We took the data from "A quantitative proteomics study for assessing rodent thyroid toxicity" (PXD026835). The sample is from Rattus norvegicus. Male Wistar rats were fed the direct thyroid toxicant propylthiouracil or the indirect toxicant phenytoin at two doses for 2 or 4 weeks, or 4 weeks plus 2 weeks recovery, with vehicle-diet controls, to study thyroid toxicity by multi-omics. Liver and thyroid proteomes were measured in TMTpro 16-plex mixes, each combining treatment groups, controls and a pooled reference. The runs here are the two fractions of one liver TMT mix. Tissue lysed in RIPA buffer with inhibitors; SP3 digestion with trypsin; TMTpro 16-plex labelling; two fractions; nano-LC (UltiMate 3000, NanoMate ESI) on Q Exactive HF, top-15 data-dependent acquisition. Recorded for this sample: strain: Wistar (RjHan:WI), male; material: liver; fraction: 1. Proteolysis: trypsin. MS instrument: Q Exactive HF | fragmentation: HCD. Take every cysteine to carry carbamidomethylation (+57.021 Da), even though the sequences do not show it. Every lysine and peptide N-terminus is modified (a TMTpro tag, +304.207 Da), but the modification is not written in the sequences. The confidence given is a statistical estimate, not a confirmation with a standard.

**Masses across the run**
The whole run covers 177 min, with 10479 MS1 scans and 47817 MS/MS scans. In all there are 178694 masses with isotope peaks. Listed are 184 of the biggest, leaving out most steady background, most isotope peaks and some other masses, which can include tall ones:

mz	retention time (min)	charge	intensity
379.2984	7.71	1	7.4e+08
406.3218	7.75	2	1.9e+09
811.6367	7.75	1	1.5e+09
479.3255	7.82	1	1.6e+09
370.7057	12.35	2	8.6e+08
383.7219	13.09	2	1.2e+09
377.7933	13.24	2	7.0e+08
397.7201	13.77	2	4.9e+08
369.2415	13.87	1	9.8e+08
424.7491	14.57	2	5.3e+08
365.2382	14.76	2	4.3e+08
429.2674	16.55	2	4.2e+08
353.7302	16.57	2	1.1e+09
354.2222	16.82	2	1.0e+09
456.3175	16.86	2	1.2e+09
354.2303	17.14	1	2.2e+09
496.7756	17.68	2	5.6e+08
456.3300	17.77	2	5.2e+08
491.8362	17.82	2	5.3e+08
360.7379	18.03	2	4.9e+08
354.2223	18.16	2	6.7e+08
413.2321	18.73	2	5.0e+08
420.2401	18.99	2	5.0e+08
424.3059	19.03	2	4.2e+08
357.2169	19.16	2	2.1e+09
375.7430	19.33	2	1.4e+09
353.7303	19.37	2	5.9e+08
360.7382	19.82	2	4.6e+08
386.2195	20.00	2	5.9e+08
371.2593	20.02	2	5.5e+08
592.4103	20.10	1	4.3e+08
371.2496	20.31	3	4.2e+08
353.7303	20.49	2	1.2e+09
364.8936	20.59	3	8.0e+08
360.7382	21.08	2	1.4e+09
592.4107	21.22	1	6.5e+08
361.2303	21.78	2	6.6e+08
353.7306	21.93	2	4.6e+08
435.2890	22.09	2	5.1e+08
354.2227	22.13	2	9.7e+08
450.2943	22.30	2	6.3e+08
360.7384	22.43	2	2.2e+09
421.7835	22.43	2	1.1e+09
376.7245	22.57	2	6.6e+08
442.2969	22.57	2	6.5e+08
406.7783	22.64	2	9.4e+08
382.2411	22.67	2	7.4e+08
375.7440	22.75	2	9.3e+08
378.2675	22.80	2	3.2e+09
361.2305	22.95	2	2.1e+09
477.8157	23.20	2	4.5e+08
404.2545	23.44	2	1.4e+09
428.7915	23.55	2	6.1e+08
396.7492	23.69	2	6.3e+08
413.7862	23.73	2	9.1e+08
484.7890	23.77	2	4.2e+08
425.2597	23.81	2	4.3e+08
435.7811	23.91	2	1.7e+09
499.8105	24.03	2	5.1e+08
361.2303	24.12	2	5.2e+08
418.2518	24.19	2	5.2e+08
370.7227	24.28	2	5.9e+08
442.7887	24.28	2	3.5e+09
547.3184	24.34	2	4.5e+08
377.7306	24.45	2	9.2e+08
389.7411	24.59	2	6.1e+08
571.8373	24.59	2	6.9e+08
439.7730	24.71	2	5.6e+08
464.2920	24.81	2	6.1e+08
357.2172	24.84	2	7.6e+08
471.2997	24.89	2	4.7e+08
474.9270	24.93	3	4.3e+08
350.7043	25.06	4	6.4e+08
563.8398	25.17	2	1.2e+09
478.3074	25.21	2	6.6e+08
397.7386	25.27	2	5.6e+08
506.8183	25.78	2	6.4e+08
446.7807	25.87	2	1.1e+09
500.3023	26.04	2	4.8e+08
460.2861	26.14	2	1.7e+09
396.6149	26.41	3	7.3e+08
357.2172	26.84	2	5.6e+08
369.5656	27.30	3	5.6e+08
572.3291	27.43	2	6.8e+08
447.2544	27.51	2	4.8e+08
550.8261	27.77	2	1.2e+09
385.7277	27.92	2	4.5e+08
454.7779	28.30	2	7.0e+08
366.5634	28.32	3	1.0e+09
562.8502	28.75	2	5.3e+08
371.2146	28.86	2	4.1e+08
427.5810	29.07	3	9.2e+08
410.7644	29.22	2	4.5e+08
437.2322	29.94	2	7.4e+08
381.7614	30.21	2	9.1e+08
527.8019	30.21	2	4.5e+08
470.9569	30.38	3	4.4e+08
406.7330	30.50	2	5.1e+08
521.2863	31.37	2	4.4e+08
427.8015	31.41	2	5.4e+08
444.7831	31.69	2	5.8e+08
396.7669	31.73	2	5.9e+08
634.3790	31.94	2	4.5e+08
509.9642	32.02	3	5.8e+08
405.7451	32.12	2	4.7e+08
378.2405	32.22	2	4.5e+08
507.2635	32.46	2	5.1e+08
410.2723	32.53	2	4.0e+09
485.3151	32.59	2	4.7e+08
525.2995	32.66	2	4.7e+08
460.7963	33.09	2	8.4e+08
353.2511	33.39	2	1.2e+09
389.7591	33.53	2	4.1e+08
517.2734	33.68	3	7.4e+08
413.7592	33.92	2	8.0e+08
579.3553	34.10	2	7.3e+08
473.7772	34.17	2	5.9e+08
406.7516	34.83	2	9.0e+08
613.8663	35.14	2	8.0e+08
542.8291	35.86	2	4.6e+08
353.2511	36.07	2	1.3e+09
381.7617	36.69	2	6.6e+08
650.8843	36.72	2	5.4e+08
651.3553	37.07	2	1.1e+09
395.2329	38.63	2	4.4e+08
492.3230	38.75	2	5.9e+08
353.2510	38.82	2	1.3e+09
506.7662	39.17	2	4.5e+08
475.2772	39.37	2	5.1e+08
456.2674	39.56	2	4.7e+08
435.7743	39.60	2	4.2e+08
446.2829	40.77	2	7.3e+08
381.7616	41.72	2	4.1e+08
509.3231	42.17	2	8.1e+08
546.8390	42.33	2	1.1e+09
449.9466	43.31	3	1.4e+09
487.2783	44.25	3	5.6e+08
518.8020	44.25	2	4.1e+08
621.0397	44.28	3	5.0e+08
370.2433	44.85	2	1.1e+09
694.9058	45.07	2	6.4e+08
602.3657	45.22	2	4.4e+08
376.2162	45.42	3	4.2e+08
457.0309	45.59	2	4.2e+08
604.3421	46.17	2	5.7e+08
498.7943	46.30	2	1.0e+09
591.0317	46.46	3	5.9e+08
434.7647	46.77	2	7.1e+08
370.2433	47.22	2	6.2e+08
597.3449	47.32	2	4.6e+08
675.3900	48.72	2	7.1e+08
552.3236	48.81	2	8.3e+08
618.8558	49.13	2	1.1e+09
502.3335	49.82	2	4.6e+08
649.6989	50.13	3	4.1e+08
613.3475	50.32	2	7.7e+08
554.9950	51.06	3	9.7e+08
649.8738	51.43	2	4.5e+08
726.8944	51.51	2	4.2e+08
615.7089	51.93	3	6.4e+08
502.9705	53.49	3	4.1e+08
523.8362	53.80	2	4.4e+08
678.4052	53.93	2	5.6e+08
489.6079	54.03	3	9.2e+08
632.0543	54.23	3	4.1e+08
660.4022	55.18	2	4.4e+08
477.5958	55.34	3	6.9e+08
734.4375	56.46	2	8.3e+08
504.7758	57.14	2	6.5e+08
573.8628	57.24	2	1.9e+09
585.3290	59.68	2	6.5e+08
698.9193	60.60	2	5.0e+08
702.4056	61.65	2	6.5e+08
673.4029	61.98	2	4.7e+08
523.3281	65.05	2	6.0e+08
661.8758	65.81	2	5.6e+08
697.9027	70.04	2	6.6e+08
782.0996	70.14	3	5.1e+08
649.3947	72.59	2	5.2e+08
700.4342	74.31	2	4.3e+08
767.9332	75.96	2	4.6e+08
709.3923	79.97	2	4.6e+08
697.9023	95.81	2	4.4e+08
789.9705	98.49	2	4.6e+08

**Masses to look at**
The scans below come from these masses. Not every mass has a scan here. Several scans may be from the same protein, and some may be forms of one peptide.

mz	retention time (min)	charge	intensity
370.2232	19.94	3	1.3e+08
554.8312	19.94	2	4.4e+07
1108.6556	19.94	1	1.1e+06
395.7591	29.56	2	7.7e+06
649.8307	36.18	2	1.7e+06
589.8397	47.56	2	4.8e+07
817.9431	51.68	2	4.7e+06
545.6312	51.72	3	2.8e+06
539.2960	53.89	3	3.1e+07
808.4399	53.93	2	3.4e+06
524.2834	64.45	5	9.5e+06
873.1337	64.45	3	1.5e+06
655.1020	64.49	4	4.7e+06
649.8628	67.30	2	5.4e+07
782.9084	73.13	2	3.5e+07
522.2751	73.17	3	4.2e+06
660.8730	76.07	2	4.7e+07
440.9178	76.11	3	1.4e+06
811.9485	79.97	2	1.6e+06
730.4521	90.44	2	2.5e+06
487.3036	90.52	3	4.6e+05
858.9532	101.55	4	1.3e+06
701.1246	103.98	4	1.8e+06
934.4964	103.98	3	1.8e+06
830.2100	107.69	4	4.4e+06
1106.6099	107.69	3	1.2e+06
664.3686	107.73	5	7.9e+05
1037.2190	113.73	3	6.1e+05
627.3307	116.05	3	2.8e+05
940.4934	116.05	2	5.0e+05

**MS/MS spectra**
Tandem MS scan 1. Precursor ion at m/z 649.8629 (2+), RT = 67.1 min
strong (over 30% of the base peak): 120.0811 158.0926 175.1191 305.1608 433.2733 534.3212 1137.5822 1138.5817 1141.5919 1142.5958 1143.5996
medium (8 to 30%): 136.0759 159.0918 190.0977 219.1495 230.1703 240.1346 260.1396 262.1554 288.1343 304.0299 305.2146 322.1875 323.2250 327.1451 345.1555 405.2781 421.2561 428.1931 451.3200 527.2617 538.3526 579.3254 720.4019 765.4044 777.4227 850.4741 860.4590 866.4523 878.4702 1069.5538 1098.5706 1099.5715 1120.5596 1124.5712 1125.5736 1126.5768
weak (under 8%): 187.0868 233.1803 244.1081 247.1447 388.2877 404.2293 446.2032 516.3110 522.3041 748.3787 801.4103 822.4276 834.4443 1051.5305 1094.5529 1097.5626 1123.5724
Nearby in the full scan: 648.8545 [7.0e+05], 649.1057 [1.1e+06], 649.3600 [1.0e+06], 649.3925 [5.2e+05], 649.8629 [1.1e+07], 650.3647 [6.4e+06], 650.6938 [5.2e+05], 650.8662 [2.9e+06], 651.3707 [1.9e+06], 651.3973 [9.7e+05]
Putative IDs: {"QTWGTVFR": "very high, 99%"}
Fragment ions: 120.0811 -> F immonium; 158.0926 -> y1-17; 159.0918 -> W immonium; 175.1191 -> y1; 219.1495 -> internal VF-28; 244.1081 -> internal WG; 247.1447 -> internal VF; 260.1396 -> internal TW-28; 288.1343 -> internal TW; 305.1608 -> y2-17; 305.2146 -> whole tag; 322.1875 -> y2; 327.1451 -> internal TWG-18; 345.1555 -> internal TWG; 404.2293 -> y3-17; 405.2781 -> a1; 421.2561 -> y3; 433.2733 -> b1; 446.2032 -> internal TWGT; 516.3110 -> b2-18; 522.3041 -> y4; 534.3212 -> b2; 579.3254 -> y5; 720.4019 -> b3; 748.3787 -> y6-17; 765.4044 -> y6; 777.4227 -> b4; 850.4741 -> a5; 860.4590 -> b5-18; 866.4523 -> y7; 878.4702 -> b5

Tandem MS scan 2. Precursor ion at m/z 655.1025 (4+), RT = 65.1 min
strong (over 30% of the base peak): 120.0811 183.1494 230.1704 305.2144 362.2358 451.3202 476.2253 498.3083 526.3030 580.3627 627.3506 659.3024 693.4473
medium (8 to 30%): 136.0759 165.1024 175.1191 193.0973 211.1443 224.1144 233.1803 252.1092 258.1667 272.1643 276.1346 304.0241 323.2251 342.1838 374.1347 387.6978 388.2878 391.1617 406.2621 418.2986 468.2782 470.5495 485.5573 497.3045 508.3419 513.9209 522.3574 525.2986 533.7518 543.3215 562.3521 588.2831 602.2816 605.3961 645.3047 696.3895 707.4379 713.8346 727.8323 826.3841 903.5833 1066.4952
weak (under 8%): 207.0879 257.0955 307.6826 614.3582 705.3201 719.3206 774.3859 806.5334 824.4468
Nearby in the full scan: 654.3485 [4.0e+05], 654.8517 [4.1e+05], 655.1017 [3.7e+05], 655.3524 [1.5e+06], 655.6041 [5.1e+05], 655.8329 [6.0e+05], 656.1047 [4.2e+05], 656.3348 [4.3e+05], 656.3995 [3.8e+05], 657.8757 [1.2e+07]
Putative IDs: {"THACYEHNHIFPLLEK": "very high, 99%"}
Fragment ions: 120.0811 -> F immonium; 136.0759 -> Y immonium; 272.1643 -> b2(2+); 305.2144 -> whole tag; 307.6826 -> b3(2+); 387.6978 -> b4(2+); 406.2621 -> b1; 451.3202 -> y1; 485.5573 -> b9(3+); 533.7518 -> b6(2+); 543.3215 -> b2; 562.3521 -> y2-18; 580.3627 -> y2; 602.2816 -> b7(2+); 614.3582 -> b3; 659.3024 -> b8(2+); 693.4473 -> y3; 719.3206 -> b9-17(2+); 727.8323 -> b9(2+); 774.3859 -> b4; 806.5334 -> y4; 903.5833 -> y5; 1066.4952 -> b6

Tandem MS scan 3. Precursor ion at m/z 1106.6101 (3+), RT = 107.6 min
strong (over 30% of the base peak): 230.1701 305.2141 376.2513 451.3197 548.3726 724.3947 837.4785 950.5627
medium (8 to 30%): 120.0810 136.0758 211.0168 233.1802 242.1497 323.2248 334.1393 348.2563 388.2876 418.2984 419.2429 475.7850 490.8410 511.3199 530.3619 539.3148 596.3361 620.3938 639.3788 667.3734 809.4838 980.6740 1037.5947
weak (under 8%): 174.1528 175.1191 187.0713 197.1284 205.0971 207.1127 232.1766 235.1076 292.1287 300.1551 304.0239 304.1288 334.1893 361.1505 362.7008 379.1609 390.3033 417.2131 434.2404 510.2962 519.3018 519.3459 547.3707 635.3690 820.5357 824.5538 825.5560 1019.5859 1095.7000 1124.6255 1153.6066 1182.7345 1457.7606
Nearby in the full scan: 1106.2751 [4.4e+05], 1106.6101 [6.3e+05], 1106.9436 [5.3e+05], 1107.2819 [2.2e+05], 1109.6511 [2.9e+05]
Putative IDs: {"AYGAGLLSSFGELQYCLSDKPK at M+1": "very high, 99%"}
Fragment ions: 120.0810 -> F immonium; 136.0758 -> Y immonium; 187.0713 -> internal GE; 205.0971 -> internal FG; 207.1127 -> internal SF-28; 235.1076 -> internal SF; 242.1497 -> internal LQ; 292.1287 -> internal QY; 300.1551 -> internal GEL; 305.2141 -> whole tag; 334.1393 -> internal FGE; 348.2563 -> a1; 376.2513 -> b1; 379.1609 -> internal SSFG; 451.3197 -> y1; 490.8410 -> y3(2+); 511.3199 -> a2; 530.3619 -> y2-18; 539.3148 -> b2; 548.3726 -> y2; 596.3361 -> b3; 635.3690 -> internal SDK; 639.3788 -> a4; 667.3734 -> b4; 724.3947 -> b5; 809.4838 -> a6; 837.4785 -> b6; 950.5627 -> b7; 980.6740 -> y3; 1019.5859 -> b8-18; 1037.5947 -> b8; 1095.7000 -> y4; 1124.6255 -> b9; 1182.7345 -> y5; 1457.7606 -> b12

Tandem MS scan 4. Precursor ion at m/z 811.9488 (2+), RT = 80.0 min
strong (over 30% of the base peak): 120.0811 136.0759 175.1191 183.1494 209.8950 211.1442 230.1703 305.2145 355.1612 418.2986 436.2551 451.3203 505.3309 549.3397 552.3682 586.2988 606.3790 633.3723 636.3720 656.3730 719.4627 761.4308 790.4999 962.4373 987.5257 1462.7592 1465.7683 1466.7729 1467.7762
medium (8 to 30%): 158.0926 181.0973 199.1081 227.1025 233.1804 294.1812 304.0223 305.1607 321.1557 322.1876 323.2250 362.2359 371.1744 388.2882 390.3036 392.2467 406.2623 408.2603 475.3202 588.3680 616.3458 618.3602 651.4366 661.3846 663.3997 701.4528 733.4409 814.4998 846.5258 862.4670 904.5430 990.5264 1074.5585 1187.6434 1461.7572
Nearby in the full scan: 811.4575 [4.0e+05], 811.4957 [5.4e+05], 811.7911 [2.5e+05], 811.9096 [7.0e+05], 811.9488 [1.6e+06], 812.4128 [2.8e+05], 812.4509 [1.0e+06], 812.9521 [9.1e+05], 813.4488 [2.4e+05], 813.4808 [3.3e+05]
Putative IDs: {"MLSPEQPTIFR": "very high, 99%"}
Fragment ions: 120.0811 -> F immonium; 158.0926 -> y1-17; 175.1191 -> y1; 305.1607 -> y2-17; 305.2145 -> whole tag; 322.1876 -> y2; 355.1612 -> internal PEQ; 408.2603 -> a1; 436.2551 -> b1; 549.3397 -> b2; 616.3458 -> y5-17; 618.3602 -> b3-18; 633.3723 -> y5; 636.3720 -> b3; 761.4308 -> y6; 862.4670 -> b5; 987.5257 -> y8; 990.5264 -> b6; 1074.5585 -> y9; 1187.6434 -> y10

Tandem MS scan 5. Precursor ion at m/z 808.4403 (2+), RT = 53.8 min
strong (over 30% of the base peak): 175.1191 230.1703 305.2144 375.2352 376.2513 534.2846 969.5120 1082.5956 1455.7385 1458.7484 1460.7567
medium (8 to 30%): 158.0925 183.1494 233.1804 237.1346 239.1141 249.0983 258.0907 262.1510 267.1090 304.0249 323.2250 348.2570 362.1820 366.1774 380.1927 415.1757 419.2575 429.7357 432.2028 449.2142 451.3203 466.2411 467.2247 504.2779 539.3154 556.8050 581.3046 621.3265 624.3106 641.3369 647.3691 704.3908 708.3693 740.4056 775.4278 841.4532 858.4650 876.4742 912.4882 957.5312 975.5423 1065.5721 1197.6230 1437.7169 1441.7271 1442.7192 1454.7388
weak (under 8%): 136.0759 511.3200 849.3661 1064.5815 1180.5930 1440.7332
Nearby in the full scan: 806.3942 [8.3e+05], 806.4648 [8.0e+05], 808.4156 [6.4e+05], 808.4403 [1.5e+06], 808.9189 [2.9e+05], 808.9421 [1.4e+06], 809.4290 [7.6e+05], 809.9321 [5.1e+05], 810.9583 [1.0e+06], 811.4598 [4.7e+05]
Putative IDs: {"NDIGATVHELSR": "very high, 99%"}
Fragment ions: 158.0925 -> y1-17; 175.1191 -> y1; 237.1346 -> internal VH; 239.1141 -> internal HE-28; 249.0983 -> internal HE-18; 262.1510 -> y2; 267.1090 -> internal HE; 305.2144 -> whole tag; 362.1820 -> internal HEL-18; 366.1774 -> internal VHE; 375.2352 -> y3; 380.1927 -> internal HEL; 419.2575 -> b1; 467.2247 -> internal TVHE; 504.2779 -> y4; 534.2846 -> b2; 556.8050 -> b8(2+); 621.3265 -> b9(2+); 624.3106 -> y5-17; 641.3369 -> y5; 647.3691 -> b3; 704.3908 -> b4; 740.4056 -> y6; 775.4278 -> b5; 841.4532 -> y7; 858.4650 -> b6-18; 876.4742 -> b6; 912.4882 -> y8; 957.5312 -> b7-18; 969.5120 -> y9; 975.5423 -> b7; 1064.5815 -> y10-18; 1065.5721 -> y10-17; 1082.5956 -> y10; 1180.5930 -> y11-17; 1197.6230 -> y11

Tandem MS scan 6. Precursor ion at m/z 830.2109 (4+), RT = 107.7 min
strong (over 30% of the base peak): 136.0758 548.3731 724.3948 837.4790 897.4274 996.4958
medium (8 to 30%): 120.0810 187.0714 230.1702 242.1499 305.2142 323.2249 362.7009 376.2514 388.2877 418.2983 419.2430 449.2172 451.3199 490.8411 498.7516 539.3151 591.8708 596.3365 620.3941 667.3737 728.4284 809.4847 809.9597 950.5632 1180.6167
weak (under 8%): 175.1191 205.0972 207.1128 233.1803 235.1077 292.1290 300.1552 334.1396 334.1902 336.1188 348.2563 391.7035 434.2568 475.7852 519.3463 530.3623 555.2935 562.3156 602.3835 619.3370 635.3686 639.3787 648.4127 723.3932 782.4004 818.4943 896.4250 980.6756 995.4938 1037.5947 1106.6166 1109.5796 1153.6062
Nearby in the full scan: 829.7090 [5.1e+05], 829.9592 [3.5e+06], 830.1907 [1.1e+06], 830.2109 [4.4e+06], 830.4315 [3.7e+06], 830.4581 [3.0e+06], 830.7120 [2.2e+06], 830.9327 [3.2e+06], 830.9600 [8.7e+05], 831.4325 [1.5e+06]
Putative IDs: {"AYGAGLLSSFGELQYCLSDKPK at M+1": "very high, 99%"}
Fragment ions: 120.0810 -> F immonium; 136.0758 -> Y immonium; 187.0714 -> internal GE; 205.0972 -> internal FG; 207.1128 -> internal SF-28; 235.1077 -> internal SF; 242.1499 -> internal LQ; 292.1290 -> internal QY; 300.1552 -> internal GEL; 305.2142 -> whole tag; 334.1396 -> internal FGE; 348.2563 -> a1; 376.2514 -> b1; 451.3199 -> y1; 490.8411 -> y3(2+); 530.3623 -> y2-18; 539.3151 -> b2; 548.3731 -> y2; 591.8708 -> y5(2+); 596.3365 -> b3; 635.3686 -> internal SDK; 639.3787 -> a4; 648.4127 -> y6(2+); 667.3737 -> b4; 724.3948 -> b5; 728.4284 -> y7(2+); 809.4847 -> a6; 809.9597 -> y8(2+); 837.4790 -> b6; 950.5632 -> b7; 980.6756 -> y3; 1037.5947 -> b8; 1106.6166 -> b9-18

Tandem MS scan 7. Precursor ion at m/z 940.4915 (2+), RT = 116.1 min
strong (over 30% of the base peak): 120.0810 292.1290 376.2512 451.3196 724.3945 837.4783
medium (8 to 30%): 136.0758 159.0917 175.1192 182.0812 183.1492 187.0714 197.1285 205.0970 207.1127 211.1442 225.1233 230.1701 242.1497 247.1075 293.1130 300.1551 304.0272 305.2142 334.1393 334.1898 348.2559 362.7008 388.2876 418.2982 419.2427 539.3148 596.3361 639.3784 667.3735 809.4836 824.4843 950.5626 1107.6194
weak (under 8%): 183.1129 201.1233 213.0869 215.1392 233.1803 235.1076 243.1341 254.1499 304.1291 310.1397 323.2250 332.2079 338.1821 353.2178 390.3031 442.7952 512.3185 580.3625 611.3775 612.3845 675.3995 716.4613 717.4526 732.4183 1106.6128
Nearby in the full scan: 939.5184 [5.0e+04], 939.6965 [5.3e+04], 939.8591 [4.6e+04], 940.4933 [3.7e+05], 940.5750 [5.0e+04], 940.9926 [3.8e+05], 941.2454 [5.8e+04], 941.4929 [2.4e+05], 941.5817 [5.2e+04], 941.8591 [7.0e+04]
Putative IDs: {"AYGAGLLSSFGELQY": "very high, 99%"}
Fragment ions: 120.0810 -> F immonium; 136.0758 -> Y immonium; 182.0812 -> y1; 183.1129 -> internal LS-18; 187.0714 -> internal GE; 201.1233 -> internal LS; 205.0970 -> internal FG; 207.1127 -> internal SF-28; 215.1392 -> internal EL-28; 225.1233 -> internal EL-18; 235.1076 -> internal SF; 242.1497 -> internal LQ; 243.1341 -> internal EL; 292.1290 -> y2-18; 293.1130 -> y2-17; 300.1551 -> internal GEL; 305.2142 -> whole tag; 310.1397 -> y2; 334.1393 -> internal FGE; 348.2559 -> a1; 376.2512 -> b1; 539.3148 -> b2; 596.3361 -> b3; 639.3784 -> a4; 667.3735 -> b4; 724.3945 -> b5; 809.4836 -> a6; 837.4783 -> b6; 950.5626 -> b7; 1106.6128 -> b9-18

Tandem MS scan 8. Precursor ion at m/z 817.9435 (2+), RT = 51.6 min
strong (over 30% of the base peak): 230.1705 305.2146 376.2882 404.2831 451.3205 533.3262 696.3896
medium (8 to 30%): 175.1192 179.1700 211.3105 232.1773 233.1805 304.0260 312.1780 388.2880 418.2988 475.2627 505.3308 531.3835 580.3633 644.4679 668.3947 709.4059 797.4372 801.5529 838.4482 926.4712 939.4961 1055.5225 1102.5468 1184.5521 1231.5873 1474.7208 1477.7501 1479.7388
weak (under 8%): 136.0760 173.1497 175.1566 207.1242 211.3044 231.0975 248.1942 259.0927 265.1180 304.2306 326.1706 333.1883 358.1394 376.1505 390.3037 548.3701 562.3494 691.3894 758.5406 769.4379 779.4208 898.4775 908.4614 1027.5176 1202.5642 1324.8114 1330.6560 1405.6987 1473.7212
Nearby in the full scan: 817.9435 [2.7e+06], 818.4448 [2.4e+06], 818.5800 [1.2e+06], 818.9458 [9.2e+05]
Putative IDs: {"VEYTEEEK": "very high, 99%"}
Fragment ions: 136.0760 -> Y immonium; 231.0975 -> internal TE; 259.0927 -> internal EE; 265.1180 -> internal YT; 305.2146 -> whole tag; 376.2882 -> a1; 404.2831 -> b1; 451.3205 -> y1; 505.3308 -> a2; 533.3262 -> b2; 562.3494 -> y2-18; 580.3633 -> y2; 668.3947 -> a3; 691.3894 -> y3-18; 696.3896 -> b3; 709.4059 -> y3; 769.4379 -> a4; 779.4208 -> b4-18; 797.4372 -> b4; 838.4482 -> y4; 908.4614 -> b5-18; 926.4712 -> b5; 939.4961 -> y5; 1055.5225 -> b6

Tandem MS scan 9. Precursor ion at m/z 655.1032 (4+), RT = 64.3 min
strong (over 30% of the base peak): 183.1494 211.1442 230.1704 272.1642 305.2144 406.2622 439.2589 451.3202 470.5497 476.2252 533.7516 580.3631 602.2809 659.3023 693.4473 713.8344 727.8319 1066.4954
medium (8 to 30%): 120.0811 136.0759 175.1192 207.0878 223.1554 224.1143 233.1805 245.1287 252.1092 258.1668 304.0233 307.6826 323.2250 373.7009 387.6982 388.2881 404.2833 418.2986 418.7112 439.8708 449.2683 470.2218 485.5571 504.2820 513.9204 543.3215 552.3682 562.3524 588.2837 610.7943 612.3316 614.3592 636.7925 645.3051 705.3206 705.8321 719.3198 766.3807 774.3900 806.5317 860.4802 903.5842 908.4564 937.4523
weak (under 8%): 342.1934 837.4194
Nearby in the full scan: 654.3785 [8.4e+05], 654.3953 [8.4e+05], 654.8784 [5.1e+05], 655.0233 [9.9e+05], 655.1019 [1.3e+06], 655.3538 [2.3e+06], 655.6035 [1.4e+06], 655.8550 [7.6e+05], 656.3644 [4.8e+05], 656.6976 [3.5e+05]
The same precursor as scan 2. Recurring here: that scan's b8(2+), b9(2+), b9(3+), y1, y2, y3, y4 and y5.
Putative IDs: {"THACYEHNHIFPLLEK": "very high, 99%"}
Fragment ions: 120.0811 -> F immonium; 136.0759 -> Y immonium; 183.1494 -> internal PL-28; 211.1442 -> internal PL; 224.1143 -> internal HN-28; 245.1287 -> internal FP; 252.1092 -> internal HN; 272.1642 -> b2(2+); 305.2144 -> whole tag; 307.6826 -> b3(2+); 387.6982 -> b4(2+); 406.2622 -> b1; 439.8708 -> b8(3+); 451.3202 -> y1; 485.5571 -> b9(3+); 533.7516 -> b6(2+); 543.3215 -> b2; 562.3524 -> y2-18; 580.3631 -> y2; 602.2809 -> b7(2+); 614.3592 -> b3; 659.3023 -> b8(2+); 693.4473 -> y3; 719.3198 -> b9-17(2+); 727.8319 -> b9(2+); 774.3900 -> b4; 806.5317 -> y4; 903.5842 -> y5; 937.4523 -> b5; 1066.4954 -> b6

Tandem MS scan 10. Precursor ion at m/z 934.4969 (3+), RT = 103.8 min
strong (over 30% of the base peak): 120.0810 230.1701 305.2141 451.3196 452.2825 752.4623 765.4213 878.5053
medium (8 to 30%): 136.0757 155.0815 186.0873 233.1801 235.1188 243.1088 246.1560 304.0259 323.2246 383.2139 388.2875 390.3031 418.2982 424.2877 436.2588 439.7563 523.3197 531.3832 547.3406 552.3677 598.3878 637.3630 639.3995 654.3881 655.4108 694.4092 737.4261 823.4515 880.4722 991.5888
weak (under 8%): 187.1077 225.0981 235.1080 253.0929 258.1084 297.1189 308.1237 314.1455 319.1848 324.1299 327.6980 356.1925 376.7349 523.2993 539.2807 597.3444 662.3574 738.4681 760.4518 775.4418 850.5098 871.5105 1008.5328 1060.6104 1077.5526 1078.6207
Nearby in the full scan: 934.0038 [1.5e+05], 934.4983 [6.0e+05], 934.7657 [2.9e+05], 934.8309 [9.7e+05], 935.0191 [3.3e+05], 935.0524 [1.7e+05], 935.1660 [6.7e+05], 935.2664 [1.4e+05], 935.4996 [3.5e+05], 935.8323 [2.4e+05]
Putative IDs: {"FANQILSYGAELDADHPGFK": "very high, 99%"}
Fragment ions: 120.0810 -> F immonium; 136.0757 -> Y immonium; 155.0815 -> internal PG; 186.0873 -> internal AN; 225.0981 -> internal DH-28; 235.1188 -> internal HP; 243.1088 -> internal NQ; 253.0929 -> internal DH; 258.1084 -> internal GAE; 305.2141 -> whole tag; 308.1237 -> internal SYG; 314.1455 -> internal ANQ; 324.1299 -> internal ADH; 356.1925 -> internal NQI; 376.7349 -> y4(2+); 424.2877 -> a1; 451.3196 -> y1; 452.2825 -> b1; 523.3197 -> b2; 598.3878 -> y2; 637.3630 -> b3; 655.4108 -> y3; 737.4261 -> a4; 752.4623 -> y4; 765.4213 -> b4; 850.5098 -> a5; 878.5053 -> b5; 991.5888 -> b6; 1060.6104 -> b7-18; 1078.6207 -> b7

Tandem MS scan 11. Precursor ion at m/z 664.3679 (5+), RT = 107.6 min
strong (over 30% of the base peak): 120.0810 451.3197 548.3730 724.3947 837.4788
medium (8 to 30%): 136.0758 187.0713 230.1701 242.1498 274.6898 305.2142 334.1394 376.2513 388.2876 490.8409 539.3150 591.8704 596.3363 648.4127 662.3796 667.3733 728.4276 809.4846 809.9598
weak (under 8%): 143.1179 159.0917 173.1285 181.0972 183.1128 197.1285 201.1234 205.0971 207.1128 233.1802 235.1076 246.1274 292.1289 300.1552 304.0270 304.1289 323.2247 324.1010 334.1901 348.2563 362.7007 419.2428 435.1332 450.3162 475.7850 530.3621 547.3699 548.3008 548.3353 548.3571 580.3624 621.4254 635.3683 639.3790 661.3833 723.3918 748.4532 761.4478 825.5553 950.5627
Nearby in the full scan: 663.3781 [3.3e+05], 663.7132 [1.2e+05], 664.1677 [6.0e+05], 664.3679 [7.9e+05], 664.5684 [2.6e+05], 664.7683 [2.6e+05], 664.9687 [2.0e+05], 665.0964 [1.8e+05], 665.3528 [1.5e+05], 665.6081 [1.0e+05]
Putative IDs: {"AYGAGLLSSFGELQYCLSDKPK at M+1": "very high, 99%"}
Fragment ions: 120.0810 -> F immonium; 136.0758 -> Y immonium; 173.1285 -> internal LS-28; 183.1128 -> internal LS-18; 187.0713 -> internal GE; 201.1234 -> internal LS; 205.0971 -> internal FG; 207.1128 -> internal SF-28; 235.1076 -> internal SF; 242.1498 -> internal LQ; 274.6898 -> y2(2+); 292.1289 -> internal QY; 300.1552 -> internal GEL; 305.2142 -> whole tag; 324.1010 -> internal YC; 334.1394 -> internal FGE; 348.2563 -> a1; 376.2513 -> b1; 451.3197 -> y1; 490.8409 -> y3(2+); 530.3621 -> y2-18; 539.3150 -> b2; 548.3353 -> internal DK; 548.3571 -> y4(2+); 548.3730 -> y2; 591.8704 -> y5(2+); 596.3363 -> b3; 635.3683 -> internal SDK; 639.3790 -> a4; 648.4127 -> y6(2+); 667.3733 -> b4; 724.3947 -> b5; 728.4276 -> y7(2+); 748.4532 -> internal LSDK; 809.4846 -> a6; 809.9598 -> y8(2+); 837.4788 -> b6; 950.5627 -> b7

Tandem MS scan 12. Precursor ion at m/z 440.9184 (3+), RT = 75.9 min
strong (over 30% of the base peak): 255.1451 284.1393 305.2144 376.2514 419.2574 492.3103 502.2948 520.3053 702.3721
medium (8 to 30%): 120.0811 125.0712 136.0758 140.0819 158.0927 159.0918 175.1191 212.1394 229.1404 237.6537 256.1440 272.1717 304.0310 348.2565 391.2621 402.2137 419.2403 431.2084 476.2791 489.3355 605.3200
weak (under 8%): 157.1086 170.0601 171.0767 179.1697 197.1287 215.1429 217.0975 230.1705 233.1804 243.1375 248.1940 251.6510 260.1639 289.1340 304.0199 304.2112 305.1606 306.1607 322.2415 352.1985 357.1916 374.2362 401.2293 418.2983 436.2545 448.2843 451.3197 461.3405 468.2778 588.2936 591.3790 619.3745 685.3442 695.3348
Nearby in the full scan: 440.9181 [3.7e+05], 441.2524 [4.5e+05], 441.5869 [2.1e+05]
Putative IDs: {"NTVPWFPR": "very high, 99%"}
Fragment ions: 120.0811 -> F immonium; 157.1086 -> y1-18; 158.0927 -> y1-17; 159.0918 -> W immonium; 175.1191 -> y1; 197.1287 -> internal VP; 255.1451 -> y2-17; 256.1440 -> internal PW-28; 272.1717 -> y2; 284.1393 -> internal PW; 305.2144 -> whole tag; 391.2621 -> a1; 401.2293 -> y3-18; 402.2137 -> y3-17; 419.2403 -> y3; 419.2574 -> b1; 431.2084 -> internal PWF; 492.3103 -> a2; 502.2948 -> b2-18; 520.3053 -> b2; 588.2936 -> y4-17; 591.3790 -> a3; 605.3200 -> y4; 619.3745 -> b3; 685.3442 -> y5-17; 702.3721 -> y5

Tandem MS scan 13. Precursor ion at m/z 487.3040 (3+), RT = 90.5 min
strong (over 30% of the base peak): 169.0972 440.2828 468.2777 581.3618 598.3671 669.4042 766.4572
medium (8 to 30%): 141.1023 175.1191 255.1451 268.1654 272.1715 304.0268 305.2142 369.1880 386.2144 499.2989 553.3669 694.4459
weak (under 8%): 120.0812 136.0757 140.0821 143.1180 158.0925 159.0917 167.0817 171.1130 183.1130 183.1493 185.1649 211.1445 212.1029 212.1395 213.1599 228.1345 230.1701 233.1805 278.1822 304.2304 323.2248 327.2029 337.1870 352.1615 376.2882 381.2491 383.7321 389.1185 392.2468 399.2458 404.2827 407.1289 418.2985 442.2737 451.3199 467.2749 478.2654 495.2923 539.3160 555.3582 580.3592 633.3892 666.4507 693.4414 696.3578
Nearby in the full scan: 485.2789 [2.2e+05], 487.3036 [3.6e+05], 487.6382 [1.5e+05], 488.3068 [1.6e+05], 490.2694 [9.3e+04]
Putative IDs: {"YLLPAVLNPR": "very high, 99%"}
Fragment ions: 136.0757 -> Y immonium; 141.1023 -> internal PA-28; 143.1180 -> internal AV-28; 158.0925 -> y1-17; 169.0972 -> internal PA; 171.1130 -> internal AV; 175.1191 -> y1; 183.1493 -> internal LP-28; 185.1649 -> internal VL-28; 211.1445 -> internal LP; 212.1029 -> internal NP; 213.1599 -> internal VL; 228.1345 -> internal LN; 255.1451 -> y2-17; 268.1654 -> internal PAV; 272.1715 -> y2; 305.2142 -> whole tag; 327.2029 -> internal VLN; 369.1880 -> y3-17; 381.2491 -> internal LPAV; 383.7321 -> y7(2+); 386.2144 -> y3; 468.2777 -> b1; 495.2923 -> internal PAVLN; 499.2989 -> y4; 553.3669 -> a2; 581.3618 -> b2; 598.3671 -> y5; 666.4507 -> a3; 669.4042 -> y6; 694.4459 -> b3; 766.4572 -> y7

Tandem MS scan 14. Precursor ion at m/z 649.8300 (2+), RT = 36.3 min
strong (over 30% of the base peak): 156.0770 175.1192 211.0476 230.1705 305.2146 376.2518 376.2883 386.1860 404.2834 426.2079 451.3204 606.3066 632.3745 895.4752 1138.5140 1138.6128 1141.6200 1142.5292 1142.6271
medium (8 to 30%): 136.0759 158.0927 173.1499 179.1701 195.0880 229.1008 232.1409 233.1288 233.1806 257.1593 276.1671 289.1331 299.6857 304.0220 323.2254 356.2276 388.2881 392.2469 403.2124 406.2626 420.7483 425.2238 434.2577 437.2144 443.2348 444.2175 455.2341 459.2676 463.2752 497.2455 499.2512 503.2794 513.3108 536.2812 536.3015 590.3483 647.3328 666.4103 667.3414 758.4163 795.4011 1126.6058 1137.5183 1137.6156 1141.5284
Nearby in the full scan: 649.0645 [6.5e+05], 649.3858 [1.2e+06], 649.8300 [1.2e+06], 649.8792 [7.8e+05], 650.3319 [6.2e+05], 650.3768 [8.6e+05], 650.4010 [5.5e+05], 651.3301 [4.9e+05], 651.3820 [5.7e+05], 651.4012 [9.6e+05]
Putative IDs: {"SGSMQTPMR": "high, 90%"}
Fragment ions: 158.0927 -> y1-17; 175.1192 -> y1; 289.1331 -> y2-17; 305.2146 -> whole tag; 386.1860 -> y3-17; 392.2469 -> b1; 403.2124 -> y3; 536.3015 -> b3; 667.3414 -> b4; 795.4011 -> b5

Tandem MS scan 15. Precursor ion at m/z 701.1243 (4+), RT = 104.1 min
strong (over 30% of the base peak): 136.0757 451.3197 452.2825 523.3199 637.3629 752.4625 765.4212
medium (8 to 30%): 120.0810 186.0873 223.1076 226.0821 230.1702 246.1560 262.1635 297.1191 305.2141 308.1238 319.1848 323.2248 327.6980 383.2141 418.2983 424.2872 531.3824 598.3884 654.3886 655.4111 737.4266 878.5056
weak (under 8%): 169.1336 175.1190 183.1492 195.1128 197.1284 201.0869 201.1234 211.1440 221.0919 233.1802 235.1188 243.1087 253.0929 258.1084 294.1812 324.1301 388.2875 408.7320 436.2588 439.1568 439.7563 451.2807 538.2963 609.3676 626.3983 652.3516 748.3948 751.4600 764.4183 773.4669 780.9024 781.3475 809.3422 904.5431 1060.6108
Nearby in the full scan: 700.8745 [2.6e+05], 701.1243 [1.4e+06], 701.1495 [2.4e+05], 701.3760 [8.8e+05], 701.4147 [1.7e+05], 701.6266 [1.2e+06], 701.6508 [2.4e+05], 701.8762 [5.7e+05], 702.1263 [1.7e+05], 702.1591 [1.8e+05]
Same neutral mass as scan 10, at another charge and at about the same time. The peaks in common include that scan's b2, b3, b4, b5, y1, y2, y3 and y4.
Putative IDs: {"FANQILSYGAELDADHPGFK": "very high, 99%"}
Fragment ions: 120.0810 -> F immonium; 136.0757 -> Y immonium; 186.0873 -> internal AN; 201.0869 -> internal AE; 201.1234 -> internal LS; 221.0919 -> internal YG; 235.1188 -> internal HP; 243.1087 -> internal NQ; 253.0929 -> internal DH; 258.1084 -> internal GAE; 305.2141 -> whole tag; 308.1238 -> internal SYG; 324.1301 -> internal ADH; 424.2872 -> a1; 439.1568 -> internal DADH; 451.3197 -> y1; 452.2825 -> b1; 523.3199 -> b2; 538.2963 -> y7(2+); 598.3884 -> y2; 609.3676 -> a3; 637.3629 -> b3; 652.3516 -> y9(2+); 655.4111 -> y3; 737.4266 -> a4; 748.3948 -> b4-17; 752.4625 -> y4; 765.4212 -> b4; 780.9024 -> y12(2+); 878.5056 -> b5; 1060.6108 -> b7-18

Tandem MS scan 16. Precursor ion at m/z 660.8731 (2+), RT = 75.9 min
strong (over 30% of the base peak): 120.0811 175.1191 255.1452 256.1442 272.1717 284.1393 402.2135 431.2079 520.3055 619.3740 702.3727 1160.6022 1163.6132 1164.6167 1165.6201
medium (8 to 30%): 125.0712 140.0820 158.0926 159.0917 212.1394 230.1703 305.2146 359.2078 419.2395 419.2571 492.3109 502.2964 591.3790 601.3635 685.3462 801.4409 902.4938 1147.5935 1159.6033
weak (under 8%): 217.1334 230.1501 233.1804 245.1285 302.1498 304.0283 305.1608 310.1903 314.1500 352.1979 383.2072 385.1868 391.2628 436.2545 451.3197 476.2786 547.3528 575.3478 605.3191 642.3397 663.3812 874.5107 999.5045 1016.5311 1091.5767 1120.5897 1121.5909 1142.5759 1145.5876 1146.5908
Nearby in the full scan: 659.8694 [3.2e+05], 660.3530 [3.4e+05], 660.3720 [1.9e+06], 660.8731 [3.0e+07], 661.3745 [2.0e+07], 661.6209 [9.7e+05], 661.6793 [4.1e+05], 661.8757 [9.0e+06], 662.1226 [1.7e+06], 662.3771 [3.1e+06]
The same neutral mass as scan 12, in a different charge state and at about the same time. Shared peaks include that scan's b1, b2, b3, y1, y2, y3, y4 and y5.
Putative IDs: {"NTVPWFPR": "very high, 99%"}
Fragment ions: 120.0811 -> F immonium; 158.0926 -> y1-17; 159.0917 -> W immonium; 175.1191 -> y1; 217.1334 -> internal FP-28; 245.1285 -> internal FP; 255.1452 -> y2-17; 256.1442 -> internal PW-28; 272.1717 -> y2; 284.1393 -> internal PW; 305.2146 -> whole tag; 383.2072 -> internal VPW; 391.2628 -> a1; 402.2135 -> y3-17; 419.2395 -> y3; 419.2571 -> b1; 431.2079 -> internal PWF; 492.3109 -> a2; 502.2964 -> b2-18; 520.3055 -> b2; 591.3790 -> a3; 601.3635 -> b3-18; 605.3191 -> y4; 619.3740 -> b3; 685.3462 -> y5-17; 702.3727 -> y5; 801.4409 -> y6

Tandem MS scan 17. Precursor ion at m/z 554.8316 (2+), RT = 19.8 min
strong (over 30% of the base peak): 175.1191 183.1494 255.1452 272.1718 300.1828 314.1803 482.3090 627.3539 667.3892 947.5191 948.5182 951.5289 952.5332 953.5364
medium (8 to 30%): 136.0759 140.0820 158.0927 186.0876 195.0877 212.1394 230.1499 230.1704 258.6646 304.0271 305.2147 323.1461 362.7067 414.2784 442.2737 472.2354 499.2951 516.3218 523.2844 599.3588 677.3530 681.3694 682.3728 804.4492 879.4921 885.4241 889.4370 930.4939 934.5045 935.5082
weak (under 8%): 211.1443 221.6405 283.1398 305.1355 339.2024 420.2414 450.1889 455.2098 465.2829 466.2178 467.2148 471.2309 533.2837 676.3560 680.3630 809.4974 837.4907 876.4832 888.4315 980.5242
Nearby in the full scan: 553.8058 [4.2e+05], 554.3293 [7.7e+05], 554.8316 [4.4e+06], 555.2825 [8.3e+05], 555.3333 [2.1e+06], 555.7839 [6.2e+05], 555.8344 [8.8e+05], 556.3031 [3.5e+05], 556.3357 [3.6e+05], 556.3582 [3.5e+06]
Putative IDs: {"HGQPIPR": "very high, 99%"}
Fragment ions: 158.0927 -> y1-17; 175.1191 -> y1; 255.1452 -> y2-17; 272.1718 -> y2; 283.1398 -> internal GQP; 305.2147 -> whole tag; 339.2024 -> internal QPI; 362.7067 -> b4(2+); 414.2784 -> a1; 442.2737 -> b1; 465.2829 -> y4-17; 482.3090 -> y4; 499.2951 -> b2; 599.3588 -> a3; 627.3539 -> b3; 667.3892 -> y6; 809.4974 -> a5; 837.4907 -> b5

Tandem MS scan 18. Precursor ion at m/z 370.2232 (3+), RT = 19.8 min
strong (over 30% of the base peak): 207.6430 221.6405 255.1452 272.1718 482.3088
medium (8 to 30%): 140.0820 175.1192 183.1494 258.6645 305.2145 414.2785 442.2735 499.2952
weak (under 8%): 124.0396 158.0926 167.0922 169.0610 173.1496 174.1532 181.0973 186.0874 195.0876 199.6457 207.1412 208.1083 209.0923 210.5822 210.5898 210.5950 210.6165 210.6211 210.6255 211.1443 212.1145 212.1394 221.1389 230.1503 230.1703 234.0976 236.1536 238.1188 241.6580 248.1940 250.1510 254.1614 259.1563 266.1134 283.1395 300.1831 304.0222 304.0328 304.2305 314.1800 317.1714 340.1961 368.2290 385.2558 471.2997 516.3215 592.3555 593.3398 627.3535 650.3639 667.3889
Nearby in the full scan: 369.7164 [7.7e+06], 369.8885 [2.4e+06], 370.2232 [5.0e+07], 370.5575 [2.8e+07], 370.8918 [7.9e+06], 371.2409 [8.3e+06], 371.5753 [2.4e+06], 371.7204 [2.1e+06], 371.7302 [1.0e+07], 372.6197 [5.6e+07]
The same neutral mass as scan 17, at another charge and at about the same time. Shared peaks include scan 17's b1, b2, b3, y1, y2, y4 and y6.
Putative IDs: {"HGQPIPR": "very high, 99%"}
Fragment ions: 158.0926 -> y1-17; 175.1192 -> y1; 183.1494 -> internal PI-28; 186.0874 -> internal GQ; 211.1443 -> internal PI; 221.6405 -> b1(2+); 241.6580 -> y4(2+); 250.1510 -> b2(2+); 254.1614 -> y2-18; 255.1452 -> y2-17; 272.1718 -> y2; 283.1395 -> internal GQP; 305.2145 -> whole tag; 314.1800 -> b3(2+); 368.2290 -> y3-17; 385.2558 -> y3; 414.2785 -> a1; 442.2735 -> b1; 471.2997 -> a2; 482.3088 -> y4; 499.2952 -> b2; 593.3398 -> y5-17; 627.3535 -> b3; 650.3639 -> y6-17; 667.3889 -> y6

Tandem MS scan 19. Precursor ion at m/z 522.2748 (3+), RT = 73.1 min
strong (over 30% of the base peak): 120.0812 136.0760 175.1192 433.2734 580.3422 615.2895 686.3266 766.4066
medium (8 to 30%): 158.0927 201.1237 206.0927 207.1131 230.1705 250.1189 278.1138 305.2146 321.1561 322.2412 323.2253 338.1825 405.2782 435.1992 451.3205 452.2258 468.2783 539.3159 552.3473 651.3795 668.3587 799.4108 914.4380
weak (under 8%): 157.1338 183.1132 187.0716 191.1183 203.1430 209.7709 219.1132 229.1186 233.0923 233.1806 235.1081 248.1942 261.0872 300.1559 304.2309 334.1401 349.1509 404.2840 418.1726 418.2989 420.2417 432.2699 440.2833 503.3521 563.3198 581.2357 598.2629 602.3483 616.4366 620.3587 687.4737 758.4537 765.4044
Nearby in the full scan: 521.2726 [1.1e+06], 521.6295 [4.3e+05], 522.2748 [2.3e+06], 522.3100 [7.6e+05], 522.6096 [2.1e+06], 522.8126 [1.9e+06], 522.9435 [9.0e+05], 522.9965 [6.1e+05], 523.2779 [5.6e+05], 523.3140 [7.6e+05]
Putative IDs: {"QFADIAYNYR": "very high, 99%"}
Fragment ions: 120.0812 -> F immonium; 136.0760 -> Y immonium; 158.0927 -> y1-17; 175.1192 -> y1; 187.0716 -> internal AD; 191.1183 -> internal FA-28; 201.1237 -> internal DI-28; 207.1131 -> internal AY-28; 219.1132 -> internal FA; 229.1186 -> internal DI; 235.1081 -> internal AY; 250.1189 -> internal YN-28; 278.1138 -> internal YN; 300.1559 -> internal ADI; 305.2146 -> whole tag; 321.1561 -> y2-17; 334.1401 -> internal FAD; 338.1825 -> y2; 349.1509 -> internal AYN; 405.2782 -> a1; 433.2734 -> b1; 435.1992 -> y3-17; 452.2258 -> y3; 552.3473 -> a2; 563.3198 -> b2-17; 580.3422 -> b2; 598.2629 -> y4-17; 615.2895 -> y4; 651.3795 -> b3; 686.3266 -> y5; 766.4066 -> b4; 799.4108 -> y6; 914.4380 -> y7

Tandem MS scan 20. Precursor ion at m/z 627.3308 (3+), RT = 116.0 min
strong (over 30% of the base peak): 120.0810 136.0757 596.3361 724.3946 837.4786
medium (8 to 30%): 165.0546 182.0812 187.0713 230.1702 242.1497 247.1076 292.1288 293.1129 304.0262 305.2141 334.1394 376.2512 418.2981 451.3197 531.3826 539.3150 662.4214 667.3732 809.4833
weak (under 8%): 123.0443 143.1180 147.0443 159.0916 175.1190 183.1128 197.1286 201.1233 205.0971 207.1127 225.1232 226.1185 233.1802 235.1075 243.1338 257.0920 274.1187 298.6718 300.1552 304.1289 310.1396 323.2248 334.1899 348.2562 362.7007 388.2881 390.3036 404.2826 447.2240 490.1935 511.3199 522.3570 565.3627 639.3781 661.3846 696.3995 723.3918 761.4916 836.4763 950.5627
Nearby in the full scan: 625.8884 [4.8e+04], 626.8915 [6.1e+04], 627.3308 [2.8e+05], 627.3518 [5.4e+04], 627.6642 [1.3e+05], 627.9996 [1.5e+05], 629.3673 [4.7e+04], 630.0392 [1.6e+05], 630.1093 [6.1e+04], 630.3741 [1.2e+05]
The same neutral mass as scan 7, at another charge and at about the same time. Shared peaks include scan 7's b2, b3, b4, b5, b6, b7, y1 and y2.
Putative IDs: {"AYGAGLLSSFGELQY": "very high, 99%"}
Fragment ions: 120.0810 -> F immonium; 136.0757 -> Y immonium; 182.0812 -> y1; 183.1128 -> internal LS-18; 187.0713 -> internal GE; 201.1233 -> internal LS; 205.0971 -> internal FG; 207.1127 -> internal SF-28; 225.1232 -> internal EL-18; 235.1075 -> internal SF; 242.1497 -> internal LQ; 243.1338 -> internal EL; 292.1288 -> y2-18; 293.1129 -> y2-17; 300.1552 -> internal GEL; 305.2141 -> whole tag; 310.1396 -> y2; 334.1394 -> internal FGE; 348.2562 -> a1; 376.2512 -> b1; 447.2240 -> internal FGEL; 511.3199 -> a2; 539.3150 -> b2; 596.3361 -> b3; 639.3781 -> a4; 667.3732 -> b4; 696.3995 -> a5; 724.3946 -> b5; 809.4833 -> a6; 837.4786 -> b6; 950.5627 -> b7

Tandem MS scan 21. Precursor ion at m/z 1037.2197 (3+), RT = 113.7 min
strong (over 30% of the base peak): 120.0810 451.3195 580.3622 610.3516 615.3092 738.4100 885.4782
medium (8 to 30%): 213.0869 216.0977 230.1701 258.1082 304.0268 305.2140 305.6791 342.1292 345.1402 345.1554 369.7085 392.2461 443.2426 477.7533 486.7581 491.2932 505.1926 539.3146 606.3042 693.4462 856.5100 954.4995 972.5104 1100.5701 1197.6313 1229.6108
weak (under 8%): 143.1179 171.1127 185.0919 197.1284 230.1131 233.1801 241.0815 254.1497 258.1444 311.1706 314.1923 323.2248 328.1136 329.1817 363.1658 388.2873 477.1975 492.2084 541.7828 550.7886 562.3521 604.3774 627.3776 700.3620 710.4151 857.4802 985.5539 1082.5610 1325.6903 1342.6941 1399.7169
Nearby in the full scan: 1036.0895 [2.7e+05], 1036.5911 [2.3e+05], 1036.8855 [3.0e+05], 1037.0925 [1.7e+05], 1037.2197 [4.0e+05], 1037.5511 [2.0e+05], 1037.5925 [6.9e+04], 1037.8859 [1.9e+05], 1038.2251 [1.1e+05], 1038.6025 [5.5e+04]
Putative IDs: {"SFAQFSQEIGLASLGAPDEYIEK at M+1": "very high, 99%"}
Fragment ions: 120.0810 -> F immonium; 143.1179 -> internal IG-28; 171.1127 -> internal IG; 185.0919 -> internal PD-28; 213.0869 -> internal PD; 216.0977 -> internal SQ; 230.1131 -> internal QE-28; 258.1082 -> internal QE; 258.1444 -> internal SLG; 305.2140 -> whole tag; 329.1817 -> internal GLAS; 342.1292 -> internal PDE; 345.1402 -> internal SQE; 345.1554 -> internal QFS-18; 363.1658 -> internal QFS; 392.2461 -> b1; 451.3195 -> y1; 492.2084 -> internal FSQE; 505.1926 -> internal PDEY; 539.3146 -> b2; 541.7828 -> y6-18(2+); 550.7886 -> y6(2+); 562.3521 -> y2-18; 580.3622 -> y2; 610.3516 -> b3; 693.4462 -> y3; 710.4151 -> a4; 738.4100 -> b4; 856.5100 -> y4; 857.4802 -> a5; 885.4782 -> b5; 954.4995 -> b6-18; 972.5104 -> b6; 985.5539 -> y5; 1082.5610 -> b7-18; 1100.5701 -> b7; 1197.6313 -> y7; 1229.6108 -> b8; 1325.6903 -> y9; 1342.6941 -> b9; 1399.7169 -> b10

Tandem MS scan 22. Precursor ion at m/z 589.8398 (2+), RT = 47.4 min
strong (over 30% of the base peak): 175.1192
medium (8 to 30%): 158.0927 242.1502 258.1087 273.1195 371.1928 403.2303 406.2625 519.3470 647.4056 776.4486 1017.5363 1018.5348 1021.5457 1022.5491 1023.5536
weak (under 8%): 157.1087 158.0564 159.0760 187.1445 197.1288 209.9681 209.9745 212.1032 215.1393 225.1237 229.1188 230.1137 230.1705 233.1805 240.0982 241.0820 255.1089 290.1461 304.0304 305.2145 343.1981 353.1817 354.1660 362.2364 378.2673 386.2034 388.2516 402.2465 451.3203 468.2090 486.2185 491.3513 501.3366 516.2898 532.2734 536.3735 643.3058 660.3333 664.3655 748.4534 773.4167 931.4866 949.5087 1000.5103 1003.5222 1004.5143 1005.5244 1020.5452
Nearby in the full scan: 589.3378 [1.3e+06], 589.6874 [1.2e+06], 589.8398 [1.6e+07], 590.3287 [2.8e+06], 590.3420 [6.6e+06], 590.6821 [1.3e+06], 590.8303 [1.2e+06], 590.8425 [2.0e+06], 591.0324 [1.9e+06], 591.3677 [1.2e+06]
Putative IDs: {"TIQELDR": "very high, 99%"}
Fragment ions: 157.1087 -> y1-18; 158.0927 -> y1-17; 175.1192 -> y1; 229.1188 -> internal LD; 230.1137 -> internal QE-28; 240.0982 -> internal QE-18; 242.1502 -> internal IQ; 258.1087 -> internal QE; 273.1195 -> y2-17; 290.1461 -> y2; 305.2145 -> whole tag; 353.1817 -> internal IQE-18; 371.1928 -> internal IQE; 378.2673 -> a1; 386.2034 -> y3-17; 403.2303 -> y3; 406.2625 -> b1; 486.2185 -> internal QELD; 491.3513 -> a2; 501.3366 -> b2-18; 519.3470 -> b2; 532.2734 -> y4; 643.3058 -> y5-17; 647.4056 -> b3; 660.3333 -> y5; 748.4534 -> a4; 773.4167 -> y6; 776.4486 -> b4

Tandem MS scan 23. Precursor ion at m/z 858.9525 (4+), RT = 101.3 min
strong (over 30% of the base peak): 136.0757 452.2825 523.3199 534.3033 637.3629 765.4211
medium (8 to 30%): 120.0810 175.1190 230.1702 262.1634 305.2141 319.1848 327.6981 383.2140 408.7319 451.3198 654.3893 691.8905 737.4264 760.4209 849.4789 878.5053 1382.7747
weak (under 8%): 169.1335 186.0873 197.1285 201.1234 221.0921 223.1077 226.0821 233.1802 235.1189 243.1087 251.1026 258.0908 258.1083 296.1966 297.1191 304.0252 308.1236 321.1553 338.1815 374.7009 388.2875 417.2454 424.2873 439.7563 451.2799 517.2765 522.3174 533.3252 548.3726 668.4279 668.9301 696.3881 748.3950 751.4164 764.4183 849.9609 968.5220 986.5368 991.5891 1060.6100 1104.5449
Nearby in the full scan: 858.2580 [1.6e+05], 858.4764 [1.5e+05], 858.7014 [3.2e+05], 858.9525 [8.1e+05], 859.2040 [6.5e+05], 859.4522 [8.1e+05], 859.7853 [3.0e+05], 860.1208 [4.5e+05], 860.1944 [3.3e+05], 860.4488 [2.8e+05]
Putative IDs: {"FANQILSYGAELDADHPGFKDPVYR at M+1": "high, 90%"}
Fragment ions: 120.0810 -> F immonium; 136.0757 -> Y immonium; 169.1335 -> internal PV-28; 175.1190 -> y1; 186.0873 -> internal AN; 197.1285 -> internal PV; 201.1234 -> internal LS; 221.0921 -> internal YG; 223.1077 -> internal SY-28; 235.1189 -> internal HP; 243.1087 -> internal NQ; 251.1026 -> internal SY; 258.1083 -> internal GAE; 305.2141 -> whole tag; 308.1236 -> internal SYG; 321.1553 -> y2-17; 338.1815 -> y2; 424.2873 -> a1; 452.2825 -> b1; 517.2765 -> y4-17; 523.3199 -> b2; 534.3033 -> y4; 637.3629 -> b3; 691.8905 -> y9(2+); 737.4264 -> a4; 748.3950 -> b4-17; 751.4164 -> y10-18(2+); 760.4209 -> y10(2+); 765.4211 -> b4; 849.4789 -> internal PGFKD; 878.5053 -> b5; 991.5891 -> b6; 1060.6100 -> b7-18; 1382.7747 -> y9

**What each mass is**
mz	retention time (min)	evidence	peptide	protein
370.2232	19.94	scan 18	HGQPIPR	Pah
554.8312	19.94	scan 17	HGQPIPR	Pah
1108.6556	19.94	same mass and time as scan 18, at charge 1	HGQPIPR	Pah
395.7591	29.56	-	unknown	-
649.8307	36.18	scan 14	SGSMQTPMR	Vwa5a
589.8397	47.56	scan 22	TIQELDR	Pah
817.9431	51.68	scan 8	VEYTEEEK	Pah
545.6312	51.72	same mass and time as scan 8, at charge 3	VEYTEEEK	Pah
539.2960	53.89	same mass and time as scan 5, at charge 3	NDIGATVHELSR	Pah
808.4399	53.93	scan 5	NDIGATVHELSR	Pah
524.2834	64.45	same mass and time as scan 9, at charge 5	THACYEHNHIFPLLEK	Pah
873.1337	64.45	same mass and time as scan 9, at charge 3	THACYEHNHIFPLLEK	Pah
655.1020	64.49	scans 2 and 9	THACYEHNHIFPLLEK	Pah
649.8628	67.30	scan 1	QTWGTVFR	Pah
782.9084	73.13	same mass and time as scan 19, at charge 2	QFADIAYNYR	Pah
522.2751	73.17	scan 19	QFADIAYNYR	Pah
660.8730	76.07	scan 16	NTVPWFPR	Pah
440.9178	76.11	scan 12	NTVPWFPR	Pah
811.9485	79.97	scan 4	MLSPEQPTIFR	Vwa5a
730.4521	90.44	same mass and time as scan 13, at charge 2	YLLPAVLNPR	Vwa5a
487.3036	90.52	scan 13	YLLPAVLNPR	Vwa5a
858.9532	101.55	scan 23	FANQILSYGAELDADHPGFKDPVYR at M+1	Pah
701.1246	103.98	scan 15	FANQILSYGAELDADHPGFK	Pah
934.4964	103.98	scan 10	FANQILSYGAELDADHPGFK	Pah
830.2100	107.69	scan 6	AYGAGLLSSFGELQYCLSDKPK at M+1	Pah
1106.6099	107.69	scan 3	AYGAGLLSSFGELQYCLSDKPK at M+1	Pah
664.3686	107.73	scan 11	AYGAGLLSSFGELQYCLSDKPK at M+1	Pah
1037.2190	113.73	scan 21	SFAQFSQEIGLASLGAPDEYIEK at M+1	Pah
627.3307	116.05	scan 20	AYGAGLLSSFGELQY	Pah
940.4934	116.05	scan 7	AYGAGLLSSFGELQY	Pah

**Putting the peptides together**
- Scans 1, 2, 3, 5, 6, 7, 8, 9, 10, 11, 12, 15, 16, 17, 18, 19, 20, 21, 22 and 23: 13 peptides of Phenylalanine-4-hydroxylase (Pah, P04176). These scans cover residues 100-111, 116-155, 160-192, 200-215, 298-320 and 342-363 of its 453 residues.
- Scans 4, 13 and 14: 3 peptides of von Willebrand factor A domain-containing protein 5A (Vwa5a, Q75WE7). These scans cover residues 143-152, 289-297 and 483-493 of its 822 residues.